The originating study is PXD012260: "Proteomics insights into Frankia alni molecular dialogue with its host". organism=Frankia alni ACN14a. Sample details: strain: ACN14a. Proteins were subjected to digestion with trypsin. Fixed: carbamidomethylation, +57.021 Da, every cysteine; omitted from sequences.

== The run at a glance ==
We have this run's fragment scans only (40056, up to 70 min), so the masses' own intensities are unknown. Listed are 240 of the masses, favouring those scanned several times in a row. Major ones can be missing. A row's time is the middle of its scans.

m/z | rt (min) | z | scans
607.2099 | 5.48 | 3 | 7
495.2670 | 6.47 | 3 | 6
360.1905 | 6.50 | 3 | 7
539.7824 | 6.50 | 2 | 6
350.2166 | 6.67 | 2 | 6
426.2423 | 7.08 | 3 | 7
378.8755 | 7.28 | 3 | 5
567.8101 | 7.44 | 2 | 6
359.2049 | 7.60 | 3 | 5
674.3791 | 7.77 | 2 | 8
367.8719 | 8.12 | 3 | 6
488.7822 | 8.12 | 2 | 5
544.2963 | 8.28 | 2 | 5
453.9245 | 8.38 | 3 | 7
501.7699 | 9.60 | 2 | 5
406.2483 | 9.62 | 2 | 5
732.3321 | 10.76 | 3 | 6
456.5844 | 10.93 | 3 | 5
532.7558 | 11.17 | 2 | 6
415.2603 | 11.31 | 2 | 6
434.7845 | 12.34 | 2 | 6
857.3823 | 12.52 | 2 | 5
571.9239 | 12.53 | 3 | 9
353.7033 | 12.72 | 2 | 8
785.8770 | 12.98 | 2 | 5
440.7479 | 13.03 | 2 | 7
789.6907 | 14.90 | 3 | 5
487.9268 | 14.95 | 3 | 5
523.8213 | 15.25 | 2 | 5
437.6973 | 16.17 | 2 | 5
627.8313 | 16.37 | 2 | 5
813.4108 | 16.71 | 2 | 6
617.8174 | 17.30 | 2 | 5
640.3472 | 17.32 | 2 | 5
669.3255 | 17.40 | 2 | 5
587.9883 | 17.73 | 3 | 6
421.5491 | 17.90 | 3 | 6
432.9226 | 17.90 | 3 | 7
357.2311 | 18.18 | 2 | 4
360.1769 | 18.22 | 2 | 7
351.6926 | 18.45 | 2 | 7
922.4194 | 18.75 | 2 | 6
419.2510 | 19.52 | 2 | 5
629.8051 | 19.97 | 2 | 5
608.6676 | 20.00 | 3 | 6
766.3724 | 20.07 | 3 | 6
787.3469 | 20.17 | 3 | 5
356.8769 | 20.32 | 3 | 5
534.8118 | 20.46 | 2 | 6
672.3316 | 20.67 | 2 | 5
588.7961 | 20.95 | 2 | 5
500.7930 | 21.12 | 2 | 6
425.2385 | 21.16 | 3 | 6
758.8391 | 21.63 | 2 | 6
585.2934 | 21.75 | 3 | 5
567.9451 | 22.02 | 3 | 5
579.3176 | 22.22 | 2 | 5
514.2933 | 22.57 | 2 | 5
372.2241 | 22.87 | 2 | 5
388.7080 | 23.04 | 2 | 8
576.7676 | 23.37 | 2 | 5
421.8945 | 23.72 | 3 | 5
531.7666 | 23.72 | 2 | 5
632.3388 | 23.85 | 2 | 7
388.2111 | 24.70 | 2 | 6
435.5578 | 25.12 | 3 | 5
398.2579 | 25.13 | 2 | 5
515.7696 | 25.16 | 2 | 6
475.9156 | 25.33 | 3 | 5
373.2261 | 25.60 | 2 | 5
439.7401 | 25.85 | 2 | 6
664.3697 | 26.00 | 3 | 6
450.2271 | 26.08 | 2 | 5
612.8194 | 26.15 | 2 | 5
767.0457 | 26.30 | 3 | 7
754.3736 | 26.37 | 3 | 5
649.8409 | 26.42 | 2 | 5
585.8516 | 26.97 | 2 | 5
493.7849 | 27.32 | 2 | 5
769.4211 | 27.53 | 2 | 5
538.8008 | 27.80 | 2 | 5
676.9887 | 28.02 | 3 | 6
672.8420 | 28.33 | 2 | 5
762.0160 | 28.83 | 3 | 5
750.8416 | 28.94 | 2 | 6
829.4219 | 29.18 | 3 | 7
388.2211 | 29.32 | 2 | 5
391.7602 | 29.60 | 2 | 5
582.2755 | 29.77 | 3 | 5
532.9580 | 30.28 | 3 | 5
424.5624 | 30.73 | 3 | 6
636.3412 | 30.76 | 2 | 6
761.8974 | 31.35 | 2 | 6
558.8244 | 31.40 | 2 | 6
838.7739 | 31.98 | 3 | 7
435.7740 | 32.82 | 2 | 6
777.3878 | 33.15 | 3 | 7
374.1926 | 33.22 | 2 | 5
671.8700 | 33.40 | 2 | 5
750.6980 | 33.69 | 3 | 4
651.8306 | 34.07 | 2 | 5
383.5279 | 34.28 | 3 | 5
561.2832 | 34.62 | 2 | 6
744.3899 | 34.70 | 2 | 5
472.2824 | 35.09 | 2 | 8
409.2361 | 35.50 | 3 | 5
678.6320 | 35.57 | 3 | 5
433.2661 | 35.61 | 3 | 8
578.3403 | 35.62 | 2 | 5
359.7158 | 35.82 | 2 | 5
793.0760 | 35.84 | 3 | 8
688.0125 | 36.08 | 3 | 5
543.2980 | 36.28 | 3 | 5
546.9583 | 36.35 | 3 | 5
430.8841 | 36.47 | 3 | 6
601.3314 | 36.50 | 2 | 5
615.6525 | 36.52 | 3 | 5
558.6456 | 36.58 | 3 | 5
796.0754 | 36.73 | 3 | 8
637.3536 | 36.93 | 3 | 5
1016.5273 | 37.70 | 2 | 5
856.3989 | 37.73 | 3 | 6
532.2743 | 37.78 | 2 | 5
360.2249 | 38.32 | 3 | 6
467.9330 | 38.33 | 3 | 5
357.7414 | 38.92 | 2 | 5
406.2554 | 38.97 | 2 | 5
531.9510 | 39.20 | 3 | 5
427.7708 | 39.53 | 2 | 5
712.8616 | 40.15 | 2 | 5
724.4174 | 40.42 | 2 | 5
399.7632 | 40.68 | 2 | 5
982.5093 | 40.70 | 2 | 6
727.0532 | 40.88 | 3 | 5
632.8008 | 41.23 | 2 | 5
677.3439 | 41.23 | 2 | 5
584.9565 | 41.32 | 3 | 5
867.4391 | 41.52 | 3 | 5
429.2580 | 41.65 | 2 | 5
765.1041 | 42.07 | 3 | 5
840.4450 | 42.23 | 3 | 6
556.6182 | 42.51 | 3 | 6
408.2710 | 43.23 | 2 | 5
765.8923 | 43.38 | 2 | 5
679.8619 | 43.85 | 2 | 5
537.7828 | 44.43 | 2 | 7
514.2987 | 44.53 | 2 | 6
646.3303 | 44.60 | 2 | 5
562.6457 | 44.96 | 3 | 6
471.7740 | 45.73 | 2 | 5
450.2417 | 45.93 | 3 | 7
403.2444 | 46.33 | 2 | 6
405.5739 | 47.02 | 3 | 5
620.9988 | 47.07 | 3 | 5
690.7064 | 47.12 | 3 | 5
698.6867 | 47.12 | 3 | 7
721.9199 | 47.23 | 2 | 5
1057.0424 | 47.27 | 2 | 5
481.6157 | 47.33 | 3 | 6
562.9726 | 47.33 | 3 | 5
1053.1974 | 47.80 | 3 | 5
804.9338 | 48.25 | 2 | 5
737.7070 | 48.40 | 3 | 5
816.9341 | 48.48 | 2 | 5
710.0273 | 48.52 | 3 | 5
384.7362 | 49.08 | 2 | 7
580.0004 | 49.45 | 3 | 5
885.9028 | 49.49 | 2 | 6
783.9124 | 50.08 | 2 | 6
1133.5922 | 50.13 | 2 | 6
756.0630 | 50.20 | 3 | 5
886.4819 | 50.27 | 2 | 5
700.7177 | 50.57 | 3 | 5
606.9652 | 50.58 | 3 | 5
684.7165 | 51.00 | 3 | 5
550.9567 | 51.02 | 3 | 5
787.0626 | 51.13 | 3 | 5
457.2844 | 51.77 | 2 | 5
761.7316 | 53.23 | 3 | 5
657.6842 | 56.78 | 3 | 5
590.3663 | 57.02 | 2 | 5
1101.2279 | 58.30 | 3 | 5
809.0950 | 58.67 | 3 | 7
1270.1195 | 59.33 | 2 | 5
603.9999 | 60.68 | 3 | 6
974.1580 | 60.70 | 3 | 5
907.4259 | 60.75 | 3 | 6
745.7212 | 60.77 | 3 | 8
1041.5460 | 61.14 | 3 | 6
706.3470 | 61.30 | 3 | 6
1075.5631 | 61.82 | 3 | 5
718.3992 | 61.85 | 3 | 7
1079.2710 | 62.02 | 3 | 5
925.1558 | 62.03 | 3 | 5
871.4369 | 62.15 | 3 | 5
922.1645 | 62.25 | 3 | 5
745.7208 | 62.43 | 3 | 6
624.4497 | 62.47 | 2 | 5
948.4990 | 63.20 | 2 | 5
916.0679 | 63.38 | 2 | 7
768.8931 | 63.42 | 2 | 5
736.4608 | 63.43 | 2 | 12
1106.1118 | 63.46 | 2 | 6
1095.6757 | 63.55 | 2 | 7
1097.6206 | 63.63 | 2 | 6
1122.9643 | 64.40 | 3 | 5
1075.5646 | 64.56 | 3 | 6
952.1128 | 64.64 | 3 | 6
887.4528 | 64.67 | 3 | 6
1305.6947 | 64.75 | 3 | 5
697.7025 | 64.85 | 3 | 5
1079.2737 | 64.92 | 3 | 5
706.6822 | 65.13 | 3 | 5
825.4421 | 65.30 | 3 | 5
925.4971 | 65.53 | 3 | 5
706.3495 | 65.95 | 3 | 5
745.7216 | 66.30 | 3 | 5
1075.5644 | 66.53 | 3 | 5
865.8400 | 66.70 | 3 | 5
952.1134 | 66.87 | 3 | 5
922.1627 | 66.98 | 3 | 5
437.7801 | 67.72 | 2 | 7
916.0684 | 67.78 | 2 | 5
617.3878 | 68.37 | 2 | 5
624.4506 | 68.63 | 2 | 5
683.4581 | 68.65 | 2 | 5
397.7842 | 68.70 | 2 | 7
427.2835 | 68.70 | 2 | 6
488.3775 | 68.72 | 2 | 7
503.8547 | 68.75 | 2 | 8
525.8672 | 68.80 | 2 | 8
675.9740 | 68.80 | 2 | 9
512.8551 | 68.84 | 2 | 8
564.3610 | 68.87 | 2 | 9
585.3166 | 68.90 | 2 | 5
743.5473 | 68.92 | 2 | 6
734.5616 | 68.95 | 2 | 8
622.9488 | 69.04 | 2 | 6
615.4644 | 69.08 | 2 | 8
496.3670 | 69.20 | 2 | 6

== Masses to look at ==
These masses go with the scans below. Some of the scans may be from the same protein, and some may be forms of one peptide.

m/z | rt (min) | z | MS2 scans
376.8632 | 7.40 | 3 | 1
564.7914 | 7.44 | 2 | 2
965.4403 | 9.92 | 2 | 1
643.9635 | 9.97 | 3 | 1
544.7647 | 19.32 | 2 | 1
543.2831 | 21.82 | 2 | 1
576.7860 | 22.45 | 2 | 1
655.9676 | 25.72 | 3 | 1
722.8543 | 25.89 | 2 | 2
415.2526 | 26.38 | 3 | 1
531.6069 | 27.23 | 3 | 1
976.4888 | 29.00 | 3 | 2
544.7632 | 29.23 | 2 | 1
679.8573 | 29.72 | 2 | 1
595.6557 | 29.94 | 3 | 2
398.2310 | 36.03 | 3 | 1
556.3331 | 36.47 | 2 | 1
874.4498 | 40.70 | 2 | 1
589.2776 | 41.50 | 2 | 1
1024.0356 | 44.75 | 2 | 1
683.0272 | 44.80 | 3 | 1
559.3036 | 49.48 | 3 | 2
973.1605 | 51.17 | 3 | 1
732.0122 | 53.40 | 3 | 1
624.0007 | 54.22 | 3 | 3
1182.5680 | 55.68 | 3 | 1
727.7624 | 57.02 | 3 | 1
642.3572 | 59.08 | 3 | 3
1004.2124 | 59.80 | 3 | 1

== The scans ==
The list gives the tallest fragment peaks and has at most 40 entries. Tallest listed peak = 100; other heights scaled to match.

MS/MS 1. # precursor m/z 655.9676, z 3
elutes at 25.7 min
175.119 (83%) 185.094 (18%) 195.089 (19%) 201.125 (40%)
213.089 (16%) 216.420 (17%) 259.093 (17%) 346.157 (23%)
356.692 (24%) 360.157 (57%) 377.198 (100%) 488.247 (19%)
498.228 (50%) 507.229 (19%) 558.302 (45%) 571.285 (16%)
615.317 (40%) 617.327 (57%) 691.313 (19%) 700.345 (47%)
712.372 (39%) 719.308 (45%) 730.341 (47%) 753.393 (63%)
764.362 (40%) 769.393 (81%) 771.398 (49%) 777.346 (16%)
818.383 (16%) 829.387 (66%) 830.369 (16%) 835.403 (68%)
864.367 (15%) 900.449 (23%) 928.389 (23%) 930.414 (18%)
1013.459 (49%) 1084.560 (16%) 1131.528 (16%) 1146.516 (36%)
Candidate: PPSTM[Oxidation]PADDPTSPPAPTDR
Assignment confidence: tentative
From: SSD domain-containing protein (FRAAL6779, Q0RAY7), if the peptide is right
Ions assigned: y1+ 175.119 | y7++ 377.198 | y4+ 488.247 | y7+ 753.393 | b9+ 928.389
Probable co-eluting peptide: CGGHLGHVFDDGPGPTGQR [z=3] - y5+ 558.302 | y7+ 712.372 | b7+ 719.308 | y8+ 769.393 | y11+ 1146.516

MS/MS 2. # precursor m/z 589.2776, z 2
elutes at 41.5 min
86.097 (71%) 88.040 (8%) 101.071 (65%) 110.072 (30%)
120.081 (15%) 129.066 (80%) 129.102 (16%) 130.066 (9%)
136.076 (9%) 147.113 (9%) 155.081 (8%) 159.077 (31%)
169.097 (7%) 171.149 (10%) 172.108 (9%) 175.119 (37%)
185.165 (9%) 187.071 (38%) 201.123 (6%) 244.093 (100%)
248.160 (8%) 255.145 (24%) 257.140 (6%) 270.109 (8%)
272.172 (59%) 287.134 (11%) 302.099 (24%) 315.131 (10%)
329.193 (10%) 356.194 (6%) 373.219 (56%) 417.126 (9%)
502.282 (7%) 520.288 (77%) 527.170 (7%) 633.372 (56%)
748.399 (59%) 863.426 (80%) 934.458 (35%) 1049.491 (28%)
Candidate: GADADDLFTPR
Assignment confidence: firm
From: SSD domain-containing protein (FRAAL6779, Q0RAY7)
Ions assigned: imm(L/I) 86.097 | imm(D) 88.040 | a2+ 101.071 | imm(F) 120.081 | b2+ 129.066 | int. AD-CO 159.077 | y1+ 175.119 | int. AD 187.071 | b3+ 244.093 | y2-NH3+ 255.145 | y2+ 272.172 | a4+ 287.134 | int. DAD 302.099 | b4+ 315.131 | y3-NH3+ 356.194 | y3+ 373.219 | int. DADD 417.126 | y4-H2O+ 502.282 | y4+ 520.288 | b6-H2O+ 527.170 | y5+ 633.372 | y6+ 748.399 | y7+ 863.426 | y8+ 934.458 | y9+ 1049.491

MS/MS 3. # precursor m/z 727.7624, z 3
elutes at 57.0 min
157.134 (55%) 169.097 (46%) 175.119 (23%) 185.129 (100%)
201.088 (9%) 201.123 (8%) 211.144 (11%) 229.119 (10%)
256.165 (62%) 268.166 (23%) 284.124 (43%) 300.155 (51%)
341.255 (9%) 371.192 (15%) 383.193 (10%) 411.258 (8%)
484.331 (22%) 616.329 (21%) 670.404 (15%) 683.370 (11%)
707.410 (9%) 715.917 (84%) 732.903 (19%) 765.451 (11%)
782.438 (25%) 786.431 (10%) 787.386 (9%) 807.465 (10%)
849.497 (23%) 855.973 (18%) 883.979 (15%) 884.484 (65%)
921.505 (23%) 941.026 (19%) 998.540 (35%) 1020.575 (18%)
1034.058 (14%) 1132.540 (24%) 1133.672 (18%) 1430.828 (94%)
Candidate: LAALDPAVPTVLVNHWPLVR
Assignment confidence: good
From: Metallo-phosphos-hydrolase (FRAAL2313, Q0RNC7)
Ions assigned: a2+ 157.134 | int. PA 169.097 | y1+ 175.119 | b2+ 185.129 | int. TV 201.123 | int. PL 211.144 | int. LD 229.119 | b3+ 256.165 | int. PAV 268.166 | int. DPA 284.124 | int. ALD 300.155 | int. AALD 371.192 | int. DPAV 383.193 | int. PTVL 411.258 | y5+ 670.404 | y12-NH3++ 707.410 | y12++ 715.917 | y13++ 765.451 | y6+ 807.465 | y15++ 849.497 | y7+ 921.505 | y8+ 1020.575 | y12+ 1430.828

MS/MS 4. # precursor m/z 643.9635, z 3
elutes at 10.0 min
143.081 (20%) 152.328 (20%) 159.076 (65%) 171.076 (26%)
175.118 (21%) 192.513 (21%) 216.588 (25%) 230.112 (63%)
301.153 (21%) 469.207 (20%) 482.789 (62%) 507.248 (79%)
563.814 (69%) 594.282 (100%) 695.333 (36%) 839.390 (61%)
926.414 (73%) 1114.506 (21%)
Candidate: TGAAANAGTTSTSGSTSGSTSR
Assignment confidence: good
From: Folylpolyglutamate synthase (FRAAL1914, Q0RPG9)
Ions assigned: int. AA 143.081 | b2+ 159.076 | y1+ 175.118 | b3+ 230.112 | b4+ 301.153 | b6-NH3+ 469.207 | y5+ 507.248 | y6+ 594.282 | y7+ 695.333 | y9+ 839.390 | y10+ 926.414 | y12+ 1114.506

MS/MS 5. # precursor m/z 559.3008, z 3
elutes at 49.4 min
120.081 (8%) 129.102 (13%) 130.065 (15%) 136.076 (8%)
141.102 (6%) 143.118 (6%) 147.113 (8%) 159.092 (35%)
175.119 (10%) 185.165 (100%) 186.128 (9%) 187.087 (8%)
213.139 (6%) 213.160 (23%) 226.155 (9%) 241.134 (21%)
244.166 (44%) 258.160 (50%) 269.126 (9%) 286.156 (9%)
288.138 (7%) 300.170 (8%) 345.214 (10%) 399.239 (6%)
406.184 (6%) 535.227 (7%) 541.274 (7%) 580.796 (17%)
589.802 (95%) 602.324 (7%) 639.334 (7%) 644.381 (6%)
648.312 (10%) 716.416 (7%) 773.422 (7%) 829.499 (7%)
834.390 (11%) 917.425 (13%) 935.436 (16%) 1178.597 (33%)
Candidate: VIWVPGNHELWTPK
Assignment confidence: firm
From: Metallo-phosphos-hydrolase (FRAAL2313, Q0RNC7)
Ions assigned: y1-H2O+ 129.102 | y1+ 147.113 | imm(W) 159.092 | a2+ 185.165 | b2+ 213.160 | y2-H2O+ 226.155 | y2+ 244.166 | int. WV-CO 258.160 | int. PGN 269.126 | int. WV 286.156 | int. IW 300.170 | y3+ 345.214 | b3+ 399.239 | int. PGNH 406.184 | int. PGNHE 535.227 | y9++ 541.274 | y10-H2O++ 580.796 | y10++ 589.802 | y11++ 639.334 | y5+ 644.381 | int. PGNHEL 648.312 | y6+ 773.422 | y10+ 1178.597

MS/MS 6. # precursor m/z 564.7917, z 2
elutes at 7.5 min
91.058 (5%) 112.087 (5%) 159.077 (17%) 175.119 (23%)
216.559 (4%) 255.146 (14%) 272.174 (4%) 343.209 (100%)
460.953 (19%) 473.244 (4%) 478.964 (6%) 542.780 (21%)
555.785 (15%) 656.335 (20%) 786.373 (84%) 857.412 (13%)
Candidate: TGASRPTDAPR
Assignment confidence: firm
From: SSD domain-containing protein (FRAAL6779, Q0RAY7)
Ions assigned: imm(R-NH3) 112.087 | b2+ 159.077 | y1+ 175.119 | y2-NH3+ 255.146 | y2+ 272.174 | y3+ 343.209 | b5+ 473.244 | precursor-H2O++ 555.785 | y6+ 656.335 | b8+ 786.373 | b9+ 857.412

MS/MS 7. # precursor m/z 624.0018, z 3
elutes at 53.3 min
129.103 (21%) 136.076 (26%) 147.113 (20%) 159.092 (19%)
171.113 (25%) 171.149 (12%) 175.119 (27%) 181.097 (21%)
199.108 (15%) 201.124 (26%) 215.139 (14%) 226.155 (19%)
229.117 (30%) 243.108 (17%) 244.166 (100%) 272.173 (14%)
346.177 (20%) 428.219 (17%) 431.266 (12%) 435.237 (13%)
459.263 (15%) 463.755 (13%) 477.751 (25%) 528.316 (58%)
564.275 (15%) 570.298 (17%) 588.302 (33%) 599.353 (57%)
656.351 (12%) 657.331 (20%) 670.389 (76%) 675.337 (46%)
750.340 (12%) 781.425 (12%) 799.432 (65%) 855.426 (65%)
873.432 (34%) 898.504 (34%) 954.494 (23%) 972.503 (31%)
Candidate: PTFIESPTVVEAAGNLPK
Assignment confidence: firm
From: Cupin 2 conserved barrel domain-containing protein (FRAAL0923, Q0RS76)
Ions assigned: y1-H2O+ 129.103 | y1+ 147.113 | a2+ 171.113 | b2-H2O+ 181.097 | b2+ 199.108 | int. TV 201.124 | y2-H2O+ 226.155 | int. VE 229.117 | int. AGN 243.108 | y2+ 244.166 | b3+ 346.177 | a4+ 431.266 | b4+ 459.263 | y5+ 528.316 | b5-H2O+ 570.298 | b5+ 588.302 | y6+ 599.353 | b6-H2O+ 657.331 | y7+ 670.389 | b6+ 675.337 | y8-H2O+ 781.425 | y8+ 799.432 | b8-H2O+ 855.426 | b8+ 873.432 | y9+ 898.504 | b9-H2O+ 954.494 | b9+ 972.503

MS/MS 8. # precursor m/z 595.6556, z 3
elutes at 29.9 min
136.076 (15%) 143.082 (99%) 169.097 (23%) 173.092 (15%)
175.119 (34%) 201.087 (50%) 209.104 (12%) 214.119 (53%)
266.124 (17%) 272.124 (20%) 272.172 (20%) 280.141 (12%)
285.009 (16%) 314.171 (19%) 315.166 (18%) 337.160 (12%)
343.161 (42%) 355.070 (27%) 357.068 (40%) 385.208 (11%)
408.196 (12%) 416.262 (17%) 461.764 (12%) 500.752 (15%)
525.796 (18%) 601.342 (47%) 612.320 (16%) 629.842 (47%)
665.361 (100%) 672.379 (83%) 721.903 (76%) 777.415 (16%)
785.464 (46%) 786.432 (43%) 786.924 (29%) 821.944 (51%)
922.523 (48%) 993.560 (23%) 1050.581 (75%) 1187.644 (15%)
Candidate: AAAEIAAHGAHLANAAGLR
Assignment confidence: firm
From: Universal stress protein (uspA, Q0RSF9)
Ions assigned: b2+ 143.082 | int. AE-CO 173.092 | y1+ 175.119 | int. AE 201.087 | int. AH 209.104 | b3+ 214.119 | int. AHG 266.124 | int. AAE 272.124 | int. AAH 280.141 | int. AEI 314.171 | a4+ 315.166 | int. AAHG 337.160 | b4+ 343.161 | int. AAEI 385.208 | y4+ 416.262 | y9++ 461.764 | b11++ 500.752 | y11++ 525.796 | y6+ 601.342 | y13++ 629.842 | y14++ 665.361 | y7+ 672.379 | y15++ 721.903 | y16-H2O++ 777.415 | y8+ 785.464 | y16++ 786.432 | y17++ 821.944 | y9+ 922.523 | y10+ 993.560 | y11+ 1050.581 | y12+ 1187.644

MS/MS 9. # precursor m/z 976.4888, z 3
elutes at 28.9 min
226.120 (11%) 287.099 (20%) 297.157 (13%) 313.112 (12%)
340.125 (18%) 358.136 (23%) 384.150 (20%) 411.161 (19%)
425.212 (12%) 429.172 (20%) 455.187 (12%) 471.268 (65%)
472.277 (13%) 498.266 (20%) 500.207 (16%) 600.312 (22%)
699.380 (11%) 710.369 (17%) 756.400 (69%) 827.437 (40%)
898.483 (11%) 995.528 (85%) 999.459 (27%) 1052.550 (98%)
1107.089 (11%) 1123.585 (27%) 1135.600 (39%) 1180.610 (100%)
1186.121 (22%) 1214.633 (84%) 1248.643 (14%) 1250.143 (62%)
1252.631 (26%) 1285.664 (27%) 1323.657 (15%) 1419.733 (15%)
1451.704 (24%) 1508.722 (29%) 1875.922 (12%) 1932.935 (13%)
Candidate: GGGDAAAGTGGARPGVAGAGPAAGAGPAAGVEPAQR
Assignment confidence: firm
From: SSD domain-containing protein (FRAAL6779, Q0RAY7)
Ions assigned: int. AGP 226.120 | b4+ 287.099 | int. PAQ 297.157 | b5-H2O+ 340.125 | b5+ 358.136 | b6-H2O+ 411.161 | int. PAAGAG 425.212 | b6+ 429.172 | y4+ 471.268 | y10++ 498.266 | b7+ 500.207 | y5+ 600.312 | y6+ 699.380 | y16++ 710.369 | y7+ 756.400 | y8+ 827.437 | y9+ 898.483 | y10+ 995.528 | b13+ 999.459 | y11+ 1052.550 | y26++ 1107.089 | y12+ 1123.585 | y27++ 1135.600 | y13+ 1180.610 | y28++ 1186.121 | y29++ 1214.633 | y30++ 1250.143 | y31++ 1285.664 | b17+ 1323.657 | y16+ 1419.733 | b19+ 1451.704 | b20+ 1508.722 | b25+ 1875.922 | b26+ 1932.935

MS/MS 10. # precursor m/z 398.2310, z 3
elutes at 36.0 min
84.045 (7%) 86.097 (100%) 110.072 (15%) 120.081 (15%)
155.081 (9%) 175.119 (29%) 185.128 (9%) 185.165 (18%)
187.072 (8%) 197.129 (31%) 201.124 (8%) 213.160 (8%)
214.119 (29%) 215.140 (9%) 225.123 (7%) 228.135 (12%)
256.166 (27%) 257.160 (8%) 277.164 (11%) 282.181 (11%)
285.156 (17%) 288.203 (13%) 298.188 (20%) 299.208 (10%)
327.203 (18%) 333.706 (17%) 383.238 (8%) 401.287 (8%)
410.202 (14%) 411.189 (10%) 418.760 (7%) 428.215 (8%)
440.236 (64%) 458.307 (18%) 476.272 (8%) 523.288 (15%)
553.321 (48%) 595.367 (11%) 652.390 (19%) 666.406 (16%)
Candidate: QADLIVLGAHR
Assignment confidence: firm
From: Universal stress protein (uspA, Q0RSF9)
Ions assigned: imm(Q-NH3) 84.045 | imm(L/I) 86.097 | imm(H) 110.072 | y1+ 175.119 | int. IV-CO 185.165 | int. AD 187.072 | int. IV 213.160 | y5++ 277.164 | y7++ 383.238 | b4-H2O+ 410.202 | b4-NH3+ 411.189 | b4+ 428.215 | y4+ 440.236 | b5-H2O+ 523.288 | y5+ 553.321 | y6+ 652.390

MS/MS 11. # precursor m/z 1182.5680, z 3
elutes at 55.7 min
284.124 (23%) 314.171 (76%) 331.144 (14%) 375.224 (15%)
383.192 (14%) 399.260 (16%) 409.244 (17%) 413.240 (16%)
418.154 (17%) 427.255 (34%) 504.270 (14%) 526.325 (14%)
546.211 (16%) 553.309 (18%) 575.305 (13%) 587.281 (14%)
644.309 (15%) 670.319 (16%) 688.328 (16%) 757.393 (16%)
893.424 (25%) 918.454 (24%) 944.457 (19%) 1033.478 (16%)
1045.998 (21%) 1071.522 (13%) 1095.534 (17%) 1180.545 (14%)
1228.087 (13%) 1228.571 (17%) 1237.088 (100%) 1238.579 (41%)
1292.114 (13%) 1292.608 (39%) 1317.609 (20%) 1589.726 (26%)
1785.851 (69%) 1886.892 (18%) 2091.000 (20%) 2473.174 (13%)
Candidate: EALIVCAWQPADVGFTPVGSQHFDANSAAEVEK via the M+2 peak
Assignment confidence: firm
From: Universal stress protein (uspA, Q0RSF9)
Ions assigned: int. PAD 284.124 | b3+ 314.171 | int. VCA 331.144 | y3+ 375.224 | int. PADV 383.192 | a4+ 399.260 | b4-H2O+ 409.244 | int. CAW 418.154 | b4+ 427.255 | y4+ 504.270 | b5+ 526.325 | int. CAWQ 546.211 | y5+ 575.305 | int. PADVGF 587.281 | b7+ 757.393 | y17++ 893.424 | y9+ 918.454 | y10+ 1033.478 | y20++ 1045.998 | b9+ 1071.522 | y21++ 1095.534 | y11+ 1180.545 | y24-H2O++ 1228.087 | y24-NH3++ 1228.571 | y24++ 1237.088 | y25-H2O++ 1292.114 | y25-NH3++ 1292.608 | y12+ 1317.609 | y15+ 1589.726 | y17+ 1785.851 | y18+ 1886.892 | y20+ 2091.000 | y24+ 2473.174

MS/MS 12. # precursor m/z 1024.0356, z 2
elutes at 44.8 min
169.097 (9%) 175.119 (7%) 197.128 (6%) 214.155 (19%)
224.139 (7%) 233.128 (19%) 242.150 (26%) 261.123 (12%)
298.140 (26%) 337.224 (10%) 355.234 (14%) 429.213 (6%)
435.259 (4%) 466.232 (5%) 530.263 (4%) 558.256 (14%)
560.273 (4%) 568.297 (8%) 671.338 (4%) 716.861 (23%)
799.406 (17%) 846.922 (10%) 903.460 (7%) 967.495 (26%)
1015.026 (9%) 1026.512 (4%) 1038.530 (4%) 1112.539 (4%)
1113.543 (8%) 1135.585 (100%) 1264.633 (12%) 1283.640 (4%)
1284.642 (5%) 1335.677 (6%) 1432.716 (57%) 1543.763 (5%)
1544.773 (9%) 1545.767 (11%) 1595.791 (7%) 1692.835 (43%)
Candidate: QILPYPAEPAPAPAAGAQER
Assignment confidence: firm
From: Metallo-phosphos-hydrolase (FRAAL2313, Q0RNC7)
Ions assigned: int. PA 169.097 | y1+ 175.119 | a2+ 214.155 | b2-H2O+ 224.139 | int. PY-CO 233.128 | b2+ 242.150 | int. PY 261.123 | int. PAE 298.140 | b3-H2O+ 337.224 | b3+ 355.234 | int. PYPA 429.213 | b4-NH3+ 435.259 | int. PAEPA 466.232 | int. PYPAE 558.256 | y5+ 560.273 | y12++ 568.297 | y15++ 716.861 | y8+ 799.406 | y17++ 846.922 | y18++ 903.460 | y10+ 967.495 | precursor-H2O++ 1015.026 | y11+ 1038.530 | y12+ 1135.585 | y13+ 1264.633 | y14+ 1335.677 | y15+ 1432.716 | y16+ 1595.791 | y17+ 1692.835

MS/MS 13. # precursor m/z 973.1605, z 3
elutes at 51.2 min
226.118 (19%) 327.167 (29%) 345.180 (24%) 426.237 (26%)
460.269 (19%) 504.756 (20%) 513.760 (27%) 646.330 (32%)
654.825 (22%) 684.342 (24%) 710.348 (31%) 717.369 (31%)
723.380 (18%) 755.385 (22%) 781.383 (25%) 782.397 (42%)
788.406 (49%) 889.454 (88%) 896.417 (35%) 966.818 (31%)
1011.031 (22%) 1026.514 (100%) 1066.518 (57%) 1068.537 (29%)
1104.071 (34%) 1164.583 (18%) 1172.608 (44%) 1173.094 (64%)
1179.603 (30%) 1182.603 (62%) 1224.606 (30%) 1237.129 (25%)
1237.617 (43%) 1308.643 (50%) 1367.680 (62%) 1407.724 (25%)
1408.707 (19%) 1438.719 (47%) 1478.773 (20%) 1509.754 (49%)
Candidate: GSVTVEHADGIIEVAAGQGVHTAAGEWVR via the M+1 peak
Assignment confidence: firm
From: Cupin 2 conserved barrel domain-containing protein (FRAAL0923, Q0RS76)
Ions assigned: b3-H2O+ 226.118 | b4-H2O+ 327.167 | b4+ 345.180 | b5-H2O+ 426.237 | y3+ 460.269 | y9-H2O++ 504.756 | y9++ 513.760 | y5+ 646.330 | b13++ 654.825 | y13++ 684.342 | b7+ 710.348 | y6+ 717.369 | y15++ 755.385 | b8+ 781.383 | y7+ 788.406 | y8+ 889.454 | b9+ 896.417 | precursor-H2O+++ 966.818 | y20++ 1011.031 | y9+ 1026.514 | b11+ 1066.518 | y21++ 1068.537 | y22++ 1104.071 | b25++ 1164.583 | y23++ 1172.608 | b12+ 1179.603 | y11+ 1182.603 | y24++ 1237.129 | b13+ 1308.643 | y13+ 1367.680 | b14+ 1407.724 | y14+ 1438.719 | y15+ 1509.754

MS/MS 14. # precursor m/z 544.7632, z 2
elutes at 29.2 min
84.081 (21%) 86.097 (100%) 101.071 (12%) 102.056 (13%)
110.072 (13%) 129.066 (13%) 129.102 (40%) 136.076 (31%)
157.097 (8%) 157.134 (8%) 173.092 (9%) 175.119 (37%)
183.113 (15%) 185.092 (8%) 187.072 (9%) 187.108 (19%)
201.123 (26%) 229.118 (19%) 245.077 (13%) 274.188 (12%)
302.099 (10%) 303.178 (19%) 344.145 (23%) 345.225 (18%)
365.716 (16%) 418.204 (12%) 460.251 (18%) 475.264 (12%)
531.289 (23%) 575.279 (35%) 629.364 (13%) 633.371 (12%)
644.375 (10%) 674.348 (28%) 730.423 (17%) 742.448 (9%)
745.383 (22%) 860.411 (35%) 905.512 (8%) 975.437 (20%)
Candidate: LDDAVDDAVR
Assignment confidence: firm
From: Folylpolyglutamate synthase (FRAAL1914, Q0RPG9)
Ions assigned: imm(L/I) 86.097 | y1+ 175.119 | int. DA 187.072 | a2+ 201.123 | b2+ 229.118 | y2+ 274.188 | int. DDA 302.099 | b3+ 344.145 | y3+ 345.225 | y4+ 460.251 | y5+ 575.279 | y6+ 674.348 | y7+ 745.383 | y8+ 860.411 | y9+ 975.437

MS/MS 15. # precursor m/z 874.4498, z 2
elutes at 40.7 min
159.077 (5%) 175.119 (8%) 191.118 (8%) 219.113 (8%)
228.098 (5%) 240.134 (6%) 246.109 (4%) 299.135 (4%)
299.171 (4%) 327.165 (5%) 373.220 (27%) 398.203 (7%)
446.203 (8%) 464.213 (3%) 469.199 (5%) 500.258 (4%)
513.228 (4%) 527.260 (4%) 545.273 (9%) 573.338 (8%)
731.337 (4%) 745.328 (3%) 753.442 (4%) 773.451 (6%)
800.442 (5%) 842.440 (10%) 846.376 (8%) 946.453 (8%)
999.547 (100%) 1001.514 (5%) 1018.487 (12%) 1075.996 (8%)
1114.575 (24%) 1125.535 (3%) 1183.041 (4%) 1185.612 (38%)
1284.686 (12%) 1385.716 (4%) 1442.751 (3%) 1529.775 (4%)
Candidate: FASGTVADPETVTVPTR
Assignment confidence: firm
From: Carboxylesterase/lipase (FRAAL2259, Q0RNI0)
Ions assigned: int. AS 159.077 | y1+ 175.119 | a2+ 191.118 | b2+ 219.113 | int. SGT-H2O 228.098 | int. SGT 246.109 | y3+ 373.220 | b5-H2O+ 446.203 | b5+ 464.213 | b6-H2O+ 545.273 | y5+ 573.338 | b8-H2O+ 731.337 | y7+ 773.451 | y9+ 999.547 | y10+ 1114.575 | y11+ 1185.612 | y12+ 1284.686 | y13+ 1385.716 | y14+ 1442.751 | y15+ 1529.775

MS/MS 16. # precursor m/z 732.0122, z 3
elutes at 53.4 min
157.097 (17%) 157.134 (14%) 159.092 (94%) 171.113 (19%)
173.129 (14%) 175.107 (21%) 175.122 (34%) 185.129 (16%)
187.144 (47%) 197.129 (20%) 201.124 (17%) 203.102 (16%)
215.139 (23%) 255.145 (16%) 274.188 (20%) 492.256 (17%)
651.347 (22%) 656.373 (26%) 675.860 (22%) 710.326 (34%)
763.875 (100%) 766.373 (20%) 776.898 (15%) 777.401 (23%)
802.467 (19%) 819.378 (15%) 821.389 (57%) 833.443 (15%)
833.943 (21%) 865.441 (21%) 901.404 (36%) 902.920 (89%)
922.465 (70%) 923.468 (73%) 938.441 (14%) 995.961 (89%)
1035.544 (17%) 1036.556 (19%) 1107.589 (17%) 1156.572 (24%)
Candidate: TTWYDGVRFEEVSMGYPR via the M+1 peak
Assignment confidence: good
From: Metallo-phosphos-hydrolase (FRAAL2313, Q0RNC7)
Ions assigned: int. GV 157.097 | imm(W) 159.092 | a2+ 175.107 | b2+ 203.102 | y2-NH3+ 255.145 | y4+ 492.256 | y6+ 710.326 | y13++ 763.875 | y14++ 821.389 | y15++ 902.920 | y8+ 938.441 | y16++ 995.961

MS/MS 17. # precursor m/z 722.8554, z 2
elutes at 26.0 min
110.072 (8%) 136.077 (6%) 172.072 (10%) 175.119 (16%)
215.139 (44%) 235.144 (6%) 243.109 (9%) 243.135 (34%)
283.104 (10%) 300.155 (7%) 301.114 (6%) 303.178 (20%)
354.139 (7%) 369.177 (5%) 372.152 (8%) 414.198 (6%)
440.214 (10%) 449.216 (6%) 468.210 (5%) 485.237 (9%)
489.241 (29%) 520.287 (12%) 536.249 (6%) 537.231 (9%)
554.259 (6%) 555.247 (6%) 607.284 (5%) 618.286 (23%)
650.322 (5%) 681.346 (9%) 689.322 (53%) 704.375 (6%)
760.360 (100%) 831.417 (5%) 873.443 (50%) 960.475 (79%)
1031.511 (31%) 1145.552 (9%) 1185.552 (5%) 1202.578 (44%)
Candidate: LEGNASLAAEGEGAR
Assignment confidence: firm
From: SSD domain-containing protein (FRAAL6779, Q0RAY7)
Ions assigned: int. GN 172.072 | y1+ 175.119 | a2+ 215.139 | int. GNA 243.109 | b2+ 243.135 | int. EGN-H2O 283.104 | b3+ 300.155 | int. EGN 301.114 | y3+ 303.178 | int. EGNA 372.152 | b4+ 414.198 | b5-NH3+ 468.210 | b5+ 485.237 | y5+ 489.241 | b6-H2O+ 554.259 | b6-NH3+ 555.247 | y6+ 618.286 | y7+ 689.322 | y8+ 760.360 | y9+ 873.443 | y10+ 960.475 | y11+ 1031.511 | y12+ 1145.552 | y13-NH3+ 1185.552 | y13+ 1202.578

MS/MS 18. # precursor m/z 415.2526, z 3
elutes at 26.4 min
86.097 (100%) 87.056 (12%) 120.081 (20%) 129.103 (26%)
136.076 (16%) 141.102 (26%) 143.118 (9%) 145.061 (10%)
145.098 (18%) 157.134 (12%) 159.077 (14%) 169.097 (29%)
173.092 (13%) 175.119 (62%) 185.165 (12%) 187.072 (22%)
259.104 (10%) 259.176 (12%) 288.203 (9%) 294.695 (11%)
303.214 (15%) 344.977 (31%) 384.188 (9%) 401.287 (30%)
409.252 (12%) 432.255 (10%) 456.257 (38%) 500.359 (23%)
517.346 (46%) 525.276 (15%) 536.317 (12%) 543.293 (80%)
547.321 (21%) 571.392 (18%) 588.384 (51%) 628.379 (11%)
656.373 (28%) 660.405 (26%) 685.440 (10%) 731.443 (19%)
Candidate: RLADSLATLKR
Assignment confidence: firm
From: SSD domain-containing protein (FRAAL6779, Q0RAY7)
Ions assigned: imm(L/I) 86.097 | int. AT-CO 145.098 | int. AD-CO 159.077 | int. AT 173.092 | y1+ 175.119 | int. AD 187.072 | y4++ 259.176 | y5++ 294.695 | y2+ 303.214 | precursor-H2O+++ 409.252 | b4+ 456.257 | y4+ 517.346 | b5-H2O+ 525.276 | b5+ 543.293 | y5+ 588.384 | a6+ 628.379 | b6+ 656.373
Probable co-eluting peptide: SGNAVLLR [z=2] - b2+ 145.061 | b3+ 259.104 | y2+ 288.203 | y3+ 401.287 | y4+ 500.359 | y5+ 571.392 | y6+ 685.440

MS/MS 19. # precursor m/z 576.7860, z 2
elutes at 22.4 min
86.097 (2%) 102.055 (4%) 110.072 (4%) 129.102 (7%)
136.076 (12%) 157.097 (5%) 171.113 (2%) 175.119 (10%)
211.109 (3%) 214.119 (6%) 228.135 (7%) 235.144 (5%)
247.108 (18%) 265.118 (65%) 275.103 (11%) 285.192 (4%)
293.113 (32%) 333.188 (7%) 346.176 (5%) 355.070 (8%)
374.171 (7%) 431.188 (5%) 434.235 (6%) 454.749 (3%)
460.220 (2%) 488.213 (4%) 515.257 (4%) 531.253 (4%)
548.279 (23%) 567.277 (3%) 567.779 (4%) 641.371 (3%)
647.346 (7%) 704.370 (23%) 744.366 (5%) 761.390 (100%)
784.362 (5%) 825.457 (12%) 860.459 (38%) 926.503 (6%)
Candidate: EYVGGVNTGTR
Assignment confidence: firm
From: Cupin 2 conserved barrel domain-containing protein (FRAAL0923, Q0RS76)
Ions assigned: a1+ 102.055 | int. VG-CO 129.102 | imm(Y) 136.076 | int. VG 157.097 | y1+ 175.119 | int. VN 214.119 | a2+ 265.118 | b2-H2O+ 275.103 | b2+ 293.113 | y3+ 333.188 | b3-H2O+ 374.171 | b4-H2O+ 431.188 | y4+ 434.235 | b5-H2O+ 488.213 | y5-NH3+ 531.253 | y5+ 548.279 | precursor-H2O++ 567.779 | y6+ 647.346 | y7+ 704.370 | y8-NH3+ 744.366 | y8+ 761.390 | y9+ 860.459

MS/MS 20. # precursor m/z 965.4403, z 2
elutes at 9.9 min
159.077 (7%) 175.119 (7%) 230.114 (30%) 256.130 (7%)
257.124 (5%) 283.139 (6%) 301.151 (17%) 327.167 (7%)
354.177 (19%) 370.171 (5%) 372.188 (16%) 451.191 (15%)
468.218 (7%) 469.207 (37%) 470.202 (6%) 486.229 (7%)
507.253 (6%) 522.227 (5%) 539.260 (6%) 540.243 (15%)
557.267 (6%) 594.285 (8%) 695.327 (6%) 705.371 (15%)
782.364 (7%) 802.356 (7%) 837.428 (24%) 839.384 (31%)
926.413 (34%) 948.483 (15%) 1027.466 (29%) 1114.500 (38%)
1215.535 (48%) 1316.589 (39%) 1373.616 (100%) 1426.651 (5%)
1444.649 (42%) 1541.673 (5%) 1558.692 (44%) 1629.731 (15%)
The same neutral mass as scan 4, at another charge and at about the same time. Shared peaks include that scan's b4+, y1+, y5+, y6+, y7+, y9+, y10+ and y12+.
Candidate: TGAAANAGTTSTSGSTSGSTSR
Assignment confidence: firm
From: Folylpolyglutamate synthase (FRAAL1914, Q0RPG9)
Ions assigned: b2+ 159.077 | y1+ 175.119 | b3+ 230.114 | int. AAN 257.124 | b4-H2O+ 283.139 | b4+ 301.151 | b5-H2O+ 354.177 | b5+ 372.188 | b6-H2O+ 468.218 | b6-NH3+ 469.207 | b6+ 486.229 | y5+ 507.253 | b7-H2O+ 539.260 | b7-NH3+ 540.243 | b7+ 557.267 | y6+ 594.285 | y7+ 695.327 | y8+ 782.364 | y9+ 839.384 | y10+ 926.413 | y11+ 1027.466 | y12+ 1114.500 | y13+ 1215.535 | y14+ 1316.589 | y15+ 1373.616 | y16-H2O+ 1426.651 | y16+ 1444.649 | y17-NH3+ 1541.673 | y17+ 1558.692 | y18+ 1629.731

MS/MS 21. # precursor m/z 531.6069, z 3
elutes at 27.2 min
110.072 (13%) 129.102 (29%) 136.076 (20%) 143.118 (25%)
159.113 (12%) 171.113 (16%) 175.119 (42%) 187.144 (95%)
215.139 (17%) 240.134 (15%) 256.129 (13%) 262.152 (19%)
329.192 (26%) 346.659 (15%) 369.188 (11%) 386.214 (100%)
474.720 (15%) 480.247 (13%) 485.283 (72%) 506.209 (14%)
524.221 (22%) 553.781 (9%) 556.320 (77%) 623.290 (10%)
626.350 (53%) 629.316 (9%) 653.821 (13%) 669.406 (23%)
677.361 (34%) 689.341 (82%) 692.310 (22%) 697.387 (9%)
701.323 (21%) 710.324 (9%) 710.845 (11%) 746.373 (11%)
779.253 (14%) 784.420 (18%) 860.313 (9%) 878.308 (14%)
Candidate: HGGGAGSVSVSAPGPLDK
Assignment confidence: good
From: SSD domain-containing protein (FRAAL6779, Q0RAY7)
Ions assigned: imm(H) 110.072 | y1-H2O+ 129.102 | b9-H2O++ 346.659 | b7-H2O+ 506.209 | b7+ 524.221 | b8+ 623.290 | y6+ 626.350 | b9-H2O+ 692.310 | y7+ 697.387 | b9+ 710.324 | y8+ 784.420

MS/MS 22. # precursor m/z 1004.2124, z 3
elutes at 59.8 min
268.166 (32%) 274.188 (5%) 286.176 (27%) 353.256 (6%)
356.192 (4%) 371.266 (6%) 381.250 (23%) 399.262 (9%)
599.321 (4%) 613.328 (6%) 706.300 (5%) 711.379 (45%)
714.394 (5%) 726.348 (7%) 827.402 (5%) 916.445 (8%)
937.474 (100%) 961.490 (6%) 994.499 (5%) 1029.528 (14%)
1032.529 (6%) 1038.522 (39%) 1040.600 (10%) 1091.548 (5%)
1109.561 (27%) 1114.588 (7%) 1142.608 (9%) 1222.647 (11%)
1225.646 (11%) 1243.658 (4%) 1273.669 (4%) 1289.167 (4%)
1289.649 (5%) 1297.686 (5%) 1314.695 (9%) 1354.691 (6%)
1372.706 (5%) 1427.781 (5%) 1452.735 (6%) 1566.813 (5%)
Candidate: none found

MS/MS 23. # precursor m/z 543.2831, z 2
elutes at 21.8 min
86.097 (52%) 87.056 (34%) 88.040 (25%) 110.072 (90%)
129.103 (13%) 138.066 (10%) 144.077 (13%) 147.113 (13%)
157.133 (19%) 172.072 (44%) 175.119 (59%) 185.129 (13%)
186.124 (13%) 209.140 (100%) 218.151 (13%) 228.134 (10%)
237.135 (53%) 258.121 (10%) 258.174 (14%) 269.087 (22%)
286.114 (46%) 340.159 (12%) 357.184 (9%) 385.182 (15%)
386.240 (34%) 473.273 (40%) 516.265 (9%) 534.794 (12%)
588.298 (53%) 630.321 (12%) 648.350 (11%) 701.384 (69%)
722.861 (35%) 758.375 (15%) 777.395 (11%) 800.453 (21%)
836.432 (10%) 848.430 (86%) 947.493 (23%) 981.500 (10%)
Candidate: NGNVLDSPAAK
Assignment confidence: firm
From: SSD domain-containing protein (FRAAL6779, Q0RAY7)
Ions assigned: imm(L/I) 86.097 | a1+ 87.056 | imm(D) 88.040 | y1-H2O+ 129.103 | a2+ 144.077 | y1+ 147.113 | b2+ 172.072 | y2+ 218.151 | y5-H2O++ 228.134 | a3+ 258.121 | b3-NH3+ 269.087 | b3+ 286.114 | b4+ 385.182 | y4+ 386.240 | y5+ 473.273 | y6+ 588.298 | y7+ 701.384 | y8+ 800.453

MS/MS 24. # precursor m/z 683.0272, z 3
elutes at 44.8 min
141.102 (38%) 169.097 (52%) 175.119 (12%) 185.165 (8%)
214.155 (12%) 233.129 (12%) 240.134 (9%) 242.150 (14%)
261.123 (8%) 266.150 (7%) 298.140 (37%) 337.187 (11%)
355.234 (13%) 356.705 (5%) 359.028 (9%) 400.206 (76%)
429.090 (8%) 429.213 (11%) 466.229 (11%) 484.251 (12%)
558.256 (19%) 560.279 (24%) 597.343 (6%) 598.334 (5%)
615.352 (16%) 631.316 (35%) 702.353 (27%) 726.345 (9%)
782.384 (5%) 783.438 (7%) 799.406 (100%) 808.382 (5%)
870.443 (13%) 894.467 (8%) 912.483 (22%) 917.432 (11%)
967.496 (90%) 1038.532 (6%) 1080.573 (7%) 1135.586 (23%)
Same neutral mass as scan 12, at another charge and at about the same time. Shared peaks include scan 12's b2+, b3+, y1+, y5+, y8+, y10+, y11+ and y12+.
Candidate: QILPYPAEPAPAPAAGAQER
Assignment confidence: firm
From: Metallo-phosphos-hydrolase (FRAAL2313, Q0RNC7)
Ions assigned: int. PA-CO 141.102 | int. PA 169.097 | y1+ 175.119 | a2+ 214.155 | int. PY-CO 233.129 | int. APA 240.134 | b2+ 242.150 | int. PY 261.123 | int. PAP 266.150 | int. PAE 298.140 | int. PAPA 337.187 | b3+ 355.234 | y8++ 400.206 | int. PYPA 429.213 | int. PAEPA 466.229 | y10++ 484.251 | int. PYPAE 558.256 | y5+ 560.279 | b5-H2O+ 597.343 | b5+ 615.352 | y6+ 631.316 | y7+ 702.353 | y8-NH3+ 782.384 | b7+ 783.438 | y8+ 799.406 | y9+ 870.443 | b8-H2O+ 894.467 | b8+ 912.483 | y10+ 967.496 | y11+ 1038.532 | b10+ 1080.573 | y12+ 1135.586

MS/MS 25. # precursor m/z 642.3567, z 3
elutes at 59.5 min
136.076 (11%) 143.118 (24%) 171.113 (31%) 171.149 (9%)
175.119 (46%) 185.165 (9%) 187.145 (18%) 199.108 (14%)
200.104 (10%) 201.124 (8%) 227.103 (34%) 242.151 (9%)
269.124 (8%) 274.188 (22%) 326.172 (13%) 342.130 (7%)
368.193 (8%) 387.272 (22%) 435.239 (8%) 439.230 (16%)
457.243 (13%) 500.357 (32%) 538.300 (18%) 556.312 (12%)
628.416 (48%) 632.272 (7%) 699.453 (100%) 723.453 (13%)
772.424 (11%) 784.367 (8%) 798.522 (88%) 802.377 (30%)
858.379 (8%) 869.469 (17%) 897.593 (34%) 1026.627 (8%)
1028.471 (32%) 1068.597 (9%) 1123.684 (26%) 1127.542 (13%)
Candidate: VAAGGTVMDPEVVAQLLVR
Assignment confidence: firm
From: Two-component system response regulator (FRAAL0089, Q0RUG9)
Ions assigned: a2+ 143.118 | b2+ 171.113 | y1+ 175.119 | int. PE-CO 199.108 | int. AQ 200.104 | int. TV 201.124 | int. PE 227.103 | b3+ 242.151 | y2+ 274.188 | int. PEV 326.172 | int. DPE 342.130 | y3+ 387.272 | b6-H2O+ 439.230 | b6+ 457.243 | y4+ 500.357 | b7-H2O+ 538.300 | b7+ 556.312 | y5+ 628.416 | y6+ 699.453 | b9-H2O+ 784.367 | y7+ 798.522 | b9+ 802.377 | y17-NH3++ 869.469 | y8+ 897.593 | y9+ 1026.627 | b11+ 1028.471 | y10+ 1123.684 | b12+ 1127.542

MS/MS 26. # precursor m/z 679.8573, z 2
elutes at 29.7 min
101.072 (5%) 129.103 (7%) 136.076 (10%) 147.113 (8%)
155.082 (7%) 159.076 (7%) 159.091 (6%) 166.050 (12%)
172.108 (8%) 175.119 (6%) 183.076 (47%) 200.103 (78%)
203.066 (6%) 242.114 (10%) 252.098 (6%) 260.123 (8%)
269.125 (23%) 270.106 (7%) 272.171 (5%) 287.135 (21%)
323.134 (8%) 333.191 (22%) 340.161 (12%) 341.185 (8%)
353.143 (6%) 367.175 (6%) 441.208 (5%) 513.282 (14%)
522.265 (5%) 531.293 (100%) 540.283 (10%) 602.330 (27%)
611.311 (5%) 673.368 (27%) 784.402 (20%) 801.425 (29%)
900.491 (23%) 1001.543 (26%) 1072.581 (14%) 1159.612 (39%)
Candidate: AQSATVQAAPTWK
Assignment confidence: firm
From: Universal stress protein (uspA, Q0RSF9)
Ions assigned: imm(Q) 101.072 | y1-H2O+ 129.103 | y1+ 147.113 | int. SA 159.076 | imm(W) 159.091 | a2+ 172.108 | b2-NH3+ 183.076 | b2+ 200.103 | int. SAT-H2O 242.114 | int. SAT 260.123 | b3-H2O+ 269.125 | b3-NH3+ 270.106 | b3+ 287.135 | y2+ 333.191 | b4-H2O+ 340.161 | int. AAPT 341.185 | b5-H2O+ 441.208 | y4-H2O+ 513.282 | y4+ 531.293 | b6-H2O+ 540.283 | y5+ 602.330 | y6+ 673.368 | y7-NH3+ 784.402 | y7+ 801.425 | y8+ 900.491 | y9+ 1001.543 | y10+ 1072.581 | y11+ 1159.612

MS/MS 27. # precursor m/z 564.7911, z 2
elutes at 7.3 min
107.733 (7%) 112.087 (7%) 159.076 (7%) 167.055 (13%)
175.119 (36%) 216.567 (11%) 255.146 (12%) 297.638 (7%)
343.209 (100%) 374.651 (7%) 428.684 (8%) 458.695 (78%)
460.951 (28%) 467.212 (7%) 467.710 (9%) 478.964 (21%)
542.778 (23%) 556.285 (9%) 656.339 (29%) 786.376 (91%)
Same precursor as scan 6 and at about the same time. Recurring here: scan 6's b2+, b8+, y1+, y3+ and y6+.
Candidate: TGASRPTDAPR
Assignment confidence: good
From: SSD domain-containing protein (FRAAL6779, Q0RAY7)
Ions assigned: imm(R-NH3) 112.087 | b2+ 159.076 | y1+ 175.119 | y2-NH3+ 255.146 | y3+ 343.209 | precursor-NH3++ 556.285 | y6+ 656.339 | b8+ 786.376

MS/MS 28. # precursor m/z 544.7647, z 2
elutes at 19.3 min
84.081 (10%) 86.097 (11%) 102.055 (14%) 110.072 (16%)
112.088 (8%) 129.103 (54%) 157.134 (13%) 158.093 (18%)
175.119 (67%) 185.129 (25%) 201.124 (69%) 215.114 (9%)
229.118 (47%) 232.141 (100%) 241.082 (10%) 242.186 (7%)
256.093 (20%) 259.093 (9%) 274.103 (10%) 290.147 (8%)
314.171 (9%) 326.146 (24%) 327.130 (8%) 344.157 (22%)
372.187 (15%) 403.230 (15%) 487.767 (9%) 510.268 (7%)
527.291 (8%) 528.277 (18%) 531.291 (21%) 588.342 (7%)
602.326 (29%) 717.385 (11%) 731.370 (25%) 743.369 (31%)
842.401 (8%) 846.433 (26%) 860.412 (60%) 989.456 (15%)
Candidate: VEEEAQLDR
Assignment confidence: firm
From: SSD domain-containing protein (FRAAL6779, Q0RAY7)
Ions assigned: imm(L/I) 86.097 | imm(E) 102.055 | imm(R-NH3) 112.088 | y1-NH3+ 158.093 | y1+ 175.119 | a2+ 201.124 | b2+ 229.118 | int. EE-H2O 241.082 | int. EE 259.093 | y2+ 290.147 | y3+ 403.230 | y4+ 531.291 | y5+ 602.326 | y6+ 731.370 | y7-H2O+ 842.401 | y7+ 860.412 | y8+ 989.456

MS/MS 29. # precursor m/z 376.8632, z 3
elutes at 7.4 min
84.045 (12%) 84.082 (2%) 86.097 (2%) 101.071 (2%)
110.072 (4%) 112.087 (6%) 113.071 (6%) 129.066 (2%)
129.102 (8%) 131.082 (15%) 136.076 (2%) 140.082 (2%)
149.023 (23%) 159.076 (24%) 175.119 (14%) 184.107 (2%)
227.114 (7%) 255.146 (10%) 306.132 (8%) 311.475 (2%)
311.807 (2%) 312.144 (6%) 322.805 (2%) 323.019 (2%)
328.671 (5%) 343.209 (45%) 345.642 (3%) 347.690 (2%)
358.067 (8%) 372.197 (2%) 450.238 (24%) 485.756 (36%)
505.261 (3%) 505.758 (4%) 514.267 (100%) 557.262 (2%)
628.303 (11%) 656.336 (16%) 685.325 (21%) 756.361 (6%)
The same neutral mass as scan 27, at another charge and at about the same time. The peaks in common include that scan's b2+, y1+, y3+ and y6+.
Candidate: TGASRPTDAPR
Assignment confidence: firm
From: SSD domain-containing protein (FRAAL6779, Q0RAY7)
Ions assigned: int. GA-CO 101.071 | imm(R-NH3) 112.087 | int. GA 129.066 | a2+ 131.082 | b2+ 159.076 | y1+ 175.119 | y2-NH3+ 255.146 | y6++ 328.671 | y3+ 343.209 | int. GASR 372.197 | y8++ 450.238 | y9++ 485.756 | y10-H2O++ 505.261 | y10-NH3++ 505.758 | y10++ 514.267 | y6+ 656.336

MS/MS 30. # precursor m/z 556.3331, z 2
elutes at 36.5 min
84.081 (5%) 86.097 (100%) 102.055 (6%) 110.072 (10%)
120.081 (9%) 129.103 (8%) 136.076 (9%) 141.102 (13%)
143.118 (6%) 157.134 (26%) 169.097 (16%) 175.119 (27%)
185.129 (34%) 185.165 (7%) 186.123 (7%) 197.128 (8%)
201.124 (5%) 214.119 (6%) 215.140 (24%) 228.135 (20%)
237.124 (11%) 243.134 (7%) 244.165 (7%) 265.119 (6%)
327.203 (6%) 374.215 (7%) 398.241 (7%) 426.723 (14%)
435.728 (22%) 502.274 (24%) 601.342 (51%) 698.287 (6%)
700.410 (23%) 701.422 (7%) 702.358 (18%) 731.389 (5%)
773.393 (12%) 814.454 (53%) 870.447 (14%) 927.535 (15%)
Candidate: LAINVVQQAR
Assignment confidence: firm
From: Carboxylesterase/lipase (FRAAL2259, Q0RNI0)
Ions assigned: imm(L/I) 86.097 | a2+ 157.134 | y1+ 175.119 | b2+ 185.129 | int. NV-CO 186.123 | int. NV 214.119 | int. IN 228.135 | int. INV 327.203 | y3+ 374.215 | int. AINV 398.241 | y4+ 502.274 | y5+ 601.342 | y6+ 700.410 | y7+ 814.454 | y8+ 927.535

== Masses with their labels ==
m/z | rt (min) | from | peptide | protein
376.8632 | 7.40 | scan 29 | TGASRPTDAPR | SSD domain-containing protein (Q0RAY7)
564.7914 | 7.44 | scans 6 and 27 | TGASRPTDAPR | SSD domain-containing protein (Q0RAY7)
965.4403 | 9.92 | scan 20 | TGAAANAGTTSTSGSTSGSTSR | Folylpolyglutamate synthase (Q0RPG9)
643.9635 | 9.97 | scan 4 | TGAAANAGTTSTSGSTSGSTSR | Folylpolyglutamate synthase (Q0RPG9)
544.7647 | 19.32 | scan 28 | VEEEAQLDR | SSD domain-containing protein (Q0RAY7)
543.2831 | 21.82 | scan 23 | NGNVLDSPAAK | SSD domain-containing protein (Q0RAY7)
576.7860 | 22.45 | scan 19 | EYVGGVNTGTR | Cupin 2 conserved barrel domain-containing protein (Q0RS76)
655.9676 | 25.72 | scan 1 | PPSTM[Oxidation]PADDPTSPPAPTDR (uncertain) | SSD domain-containing protein (Q0RAY7), if the peptide is right
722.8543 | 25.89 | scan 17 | LEGNASLAAEGEGAR | SSD domain-containing protein (Q0RAY7)
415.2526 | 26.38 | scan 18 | RLADSLATLKR | SSD domain-containing protein (Q0RAY7)
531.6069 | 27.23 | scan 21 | HGGGAGSVSVSAPGPLDK | SSD domain-containing protein (Q0RAY7)
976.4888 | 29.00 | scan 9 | GGGDAAAGTGGARPGVAGAGPAAGAGPAAGVEPAQR | SSD domain-containing protein (Q0RAY7)
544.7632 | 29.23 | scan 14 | LDDAVDDAVR | Folylpolyglutamate synthase (Q0RPG9)
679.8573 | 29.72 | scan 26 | AQSATVQAAPTWK | uspA
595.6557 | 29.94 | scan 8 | AAAEIAAHGAHLANAAGLR | uspA
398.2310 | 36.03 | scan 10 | QADLIVLGAHR | uspA
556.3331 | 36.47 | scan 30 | LAINVVQQAR | Carboxylesterase/lipase (Q0RNI0)
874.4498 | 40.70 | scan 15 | FASGTVADPETVTVPTR | Carboxylesterase/lipase (Q0RNI0)
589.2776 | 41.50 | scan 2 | GADADDLFTPR | SSD domain-containing protein (Q0RAY7)
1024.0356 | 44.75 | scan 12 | QILPYPAEPAPAPAAGAQER | Metallo-phosphos-hydrolase (Q0RNC7)
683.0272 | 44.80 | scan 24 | QILPYPAEPAPAPAAGAQER | Metallo-phosphos-hydrolase (Q0RNC7)
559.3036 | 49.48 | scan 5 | VIWVPGNHELWTPK | Metallo-phosphos-hydrolase (Q0RNC7)
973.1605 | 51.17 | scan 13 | GSVTVEHADGIIEVAAGQGVHTAAGEWVR via the M+1 peak | Cupin 2 conserved barrel domain-containing protein (Q0RS76)
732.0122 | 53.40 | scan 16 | TTWYDGVRFEEVSMGYPR via the M+1 peak | Metallo-phosphos-hydrolase (Q0RNC7)
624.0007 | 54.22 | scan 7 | PTFIESPTVVEAAGNLPK | Cupin 2 conserved barrel domain-containing protein (Q0RS76)
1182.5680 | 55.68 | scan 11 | EALIVCAWQPADVGFTPVGSQHFDANSAAEVEK via the M+2 peak | uspA
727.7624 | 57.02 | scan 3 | LAALDPAVPTVLVNHWPLVR | Metallo-phosphos-hydrolase (Q0RNC7)
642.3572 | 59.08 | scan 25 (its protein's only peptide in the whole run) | VAAGGTVMDPEVVAQLLVR | Two-component system response regulator (Q0RUG9) (rests on one peptide)
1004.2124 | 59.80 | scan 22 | unknown | -

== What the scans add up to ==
- Scans 2, 6, 9, 17, 18, 21, 23, 27, 28 and 29: 8 peptides of SSD domain-containing protein (FRAAL6779, Q0RAY7). These scans cover residues 95-105, 144-154, 172-182, 230-244, 355-363, 814-831 and 843-889 of its 894 residues. Scan 1 may belong here too.
- Scans 3, 5, 12, 16 and 24: 4 peptides of Metallo-phosphos-hydrolase (FRAAL2313, Q0RNC7). These scans cover residues 66-79, 184-203, 245-262 and 279-298 of its 307 residues.
- Scans 4, 14 and 20: 2 peptides of Folylpolyglutamate synthase (FRAAL1914, Q0RPG9). These scans cover residues 2-23 and 465-474 of its 505 residues.
- Scans 7, 13 and 19: 3 peptides of Cupin 2 conserved barrel domain-containing protein (FRAAL0923, Q0RS76). These scans cover residues 2-19, 23-33 and 64-92 of its 122 residues.
- Scans 8, 10, 11 and 26: 4 peptides of Universal stress protein (uspA, Q0RSF9). These scans cover residues 39-103 and 113-123 of its 154 residues.
- Scans 15 and 30: 2 peptides of Carboxylesterase/lipase (FRAAL2259, Q0RNI0). These scans cover residues 34-50 and 154-163 of its 315 residues.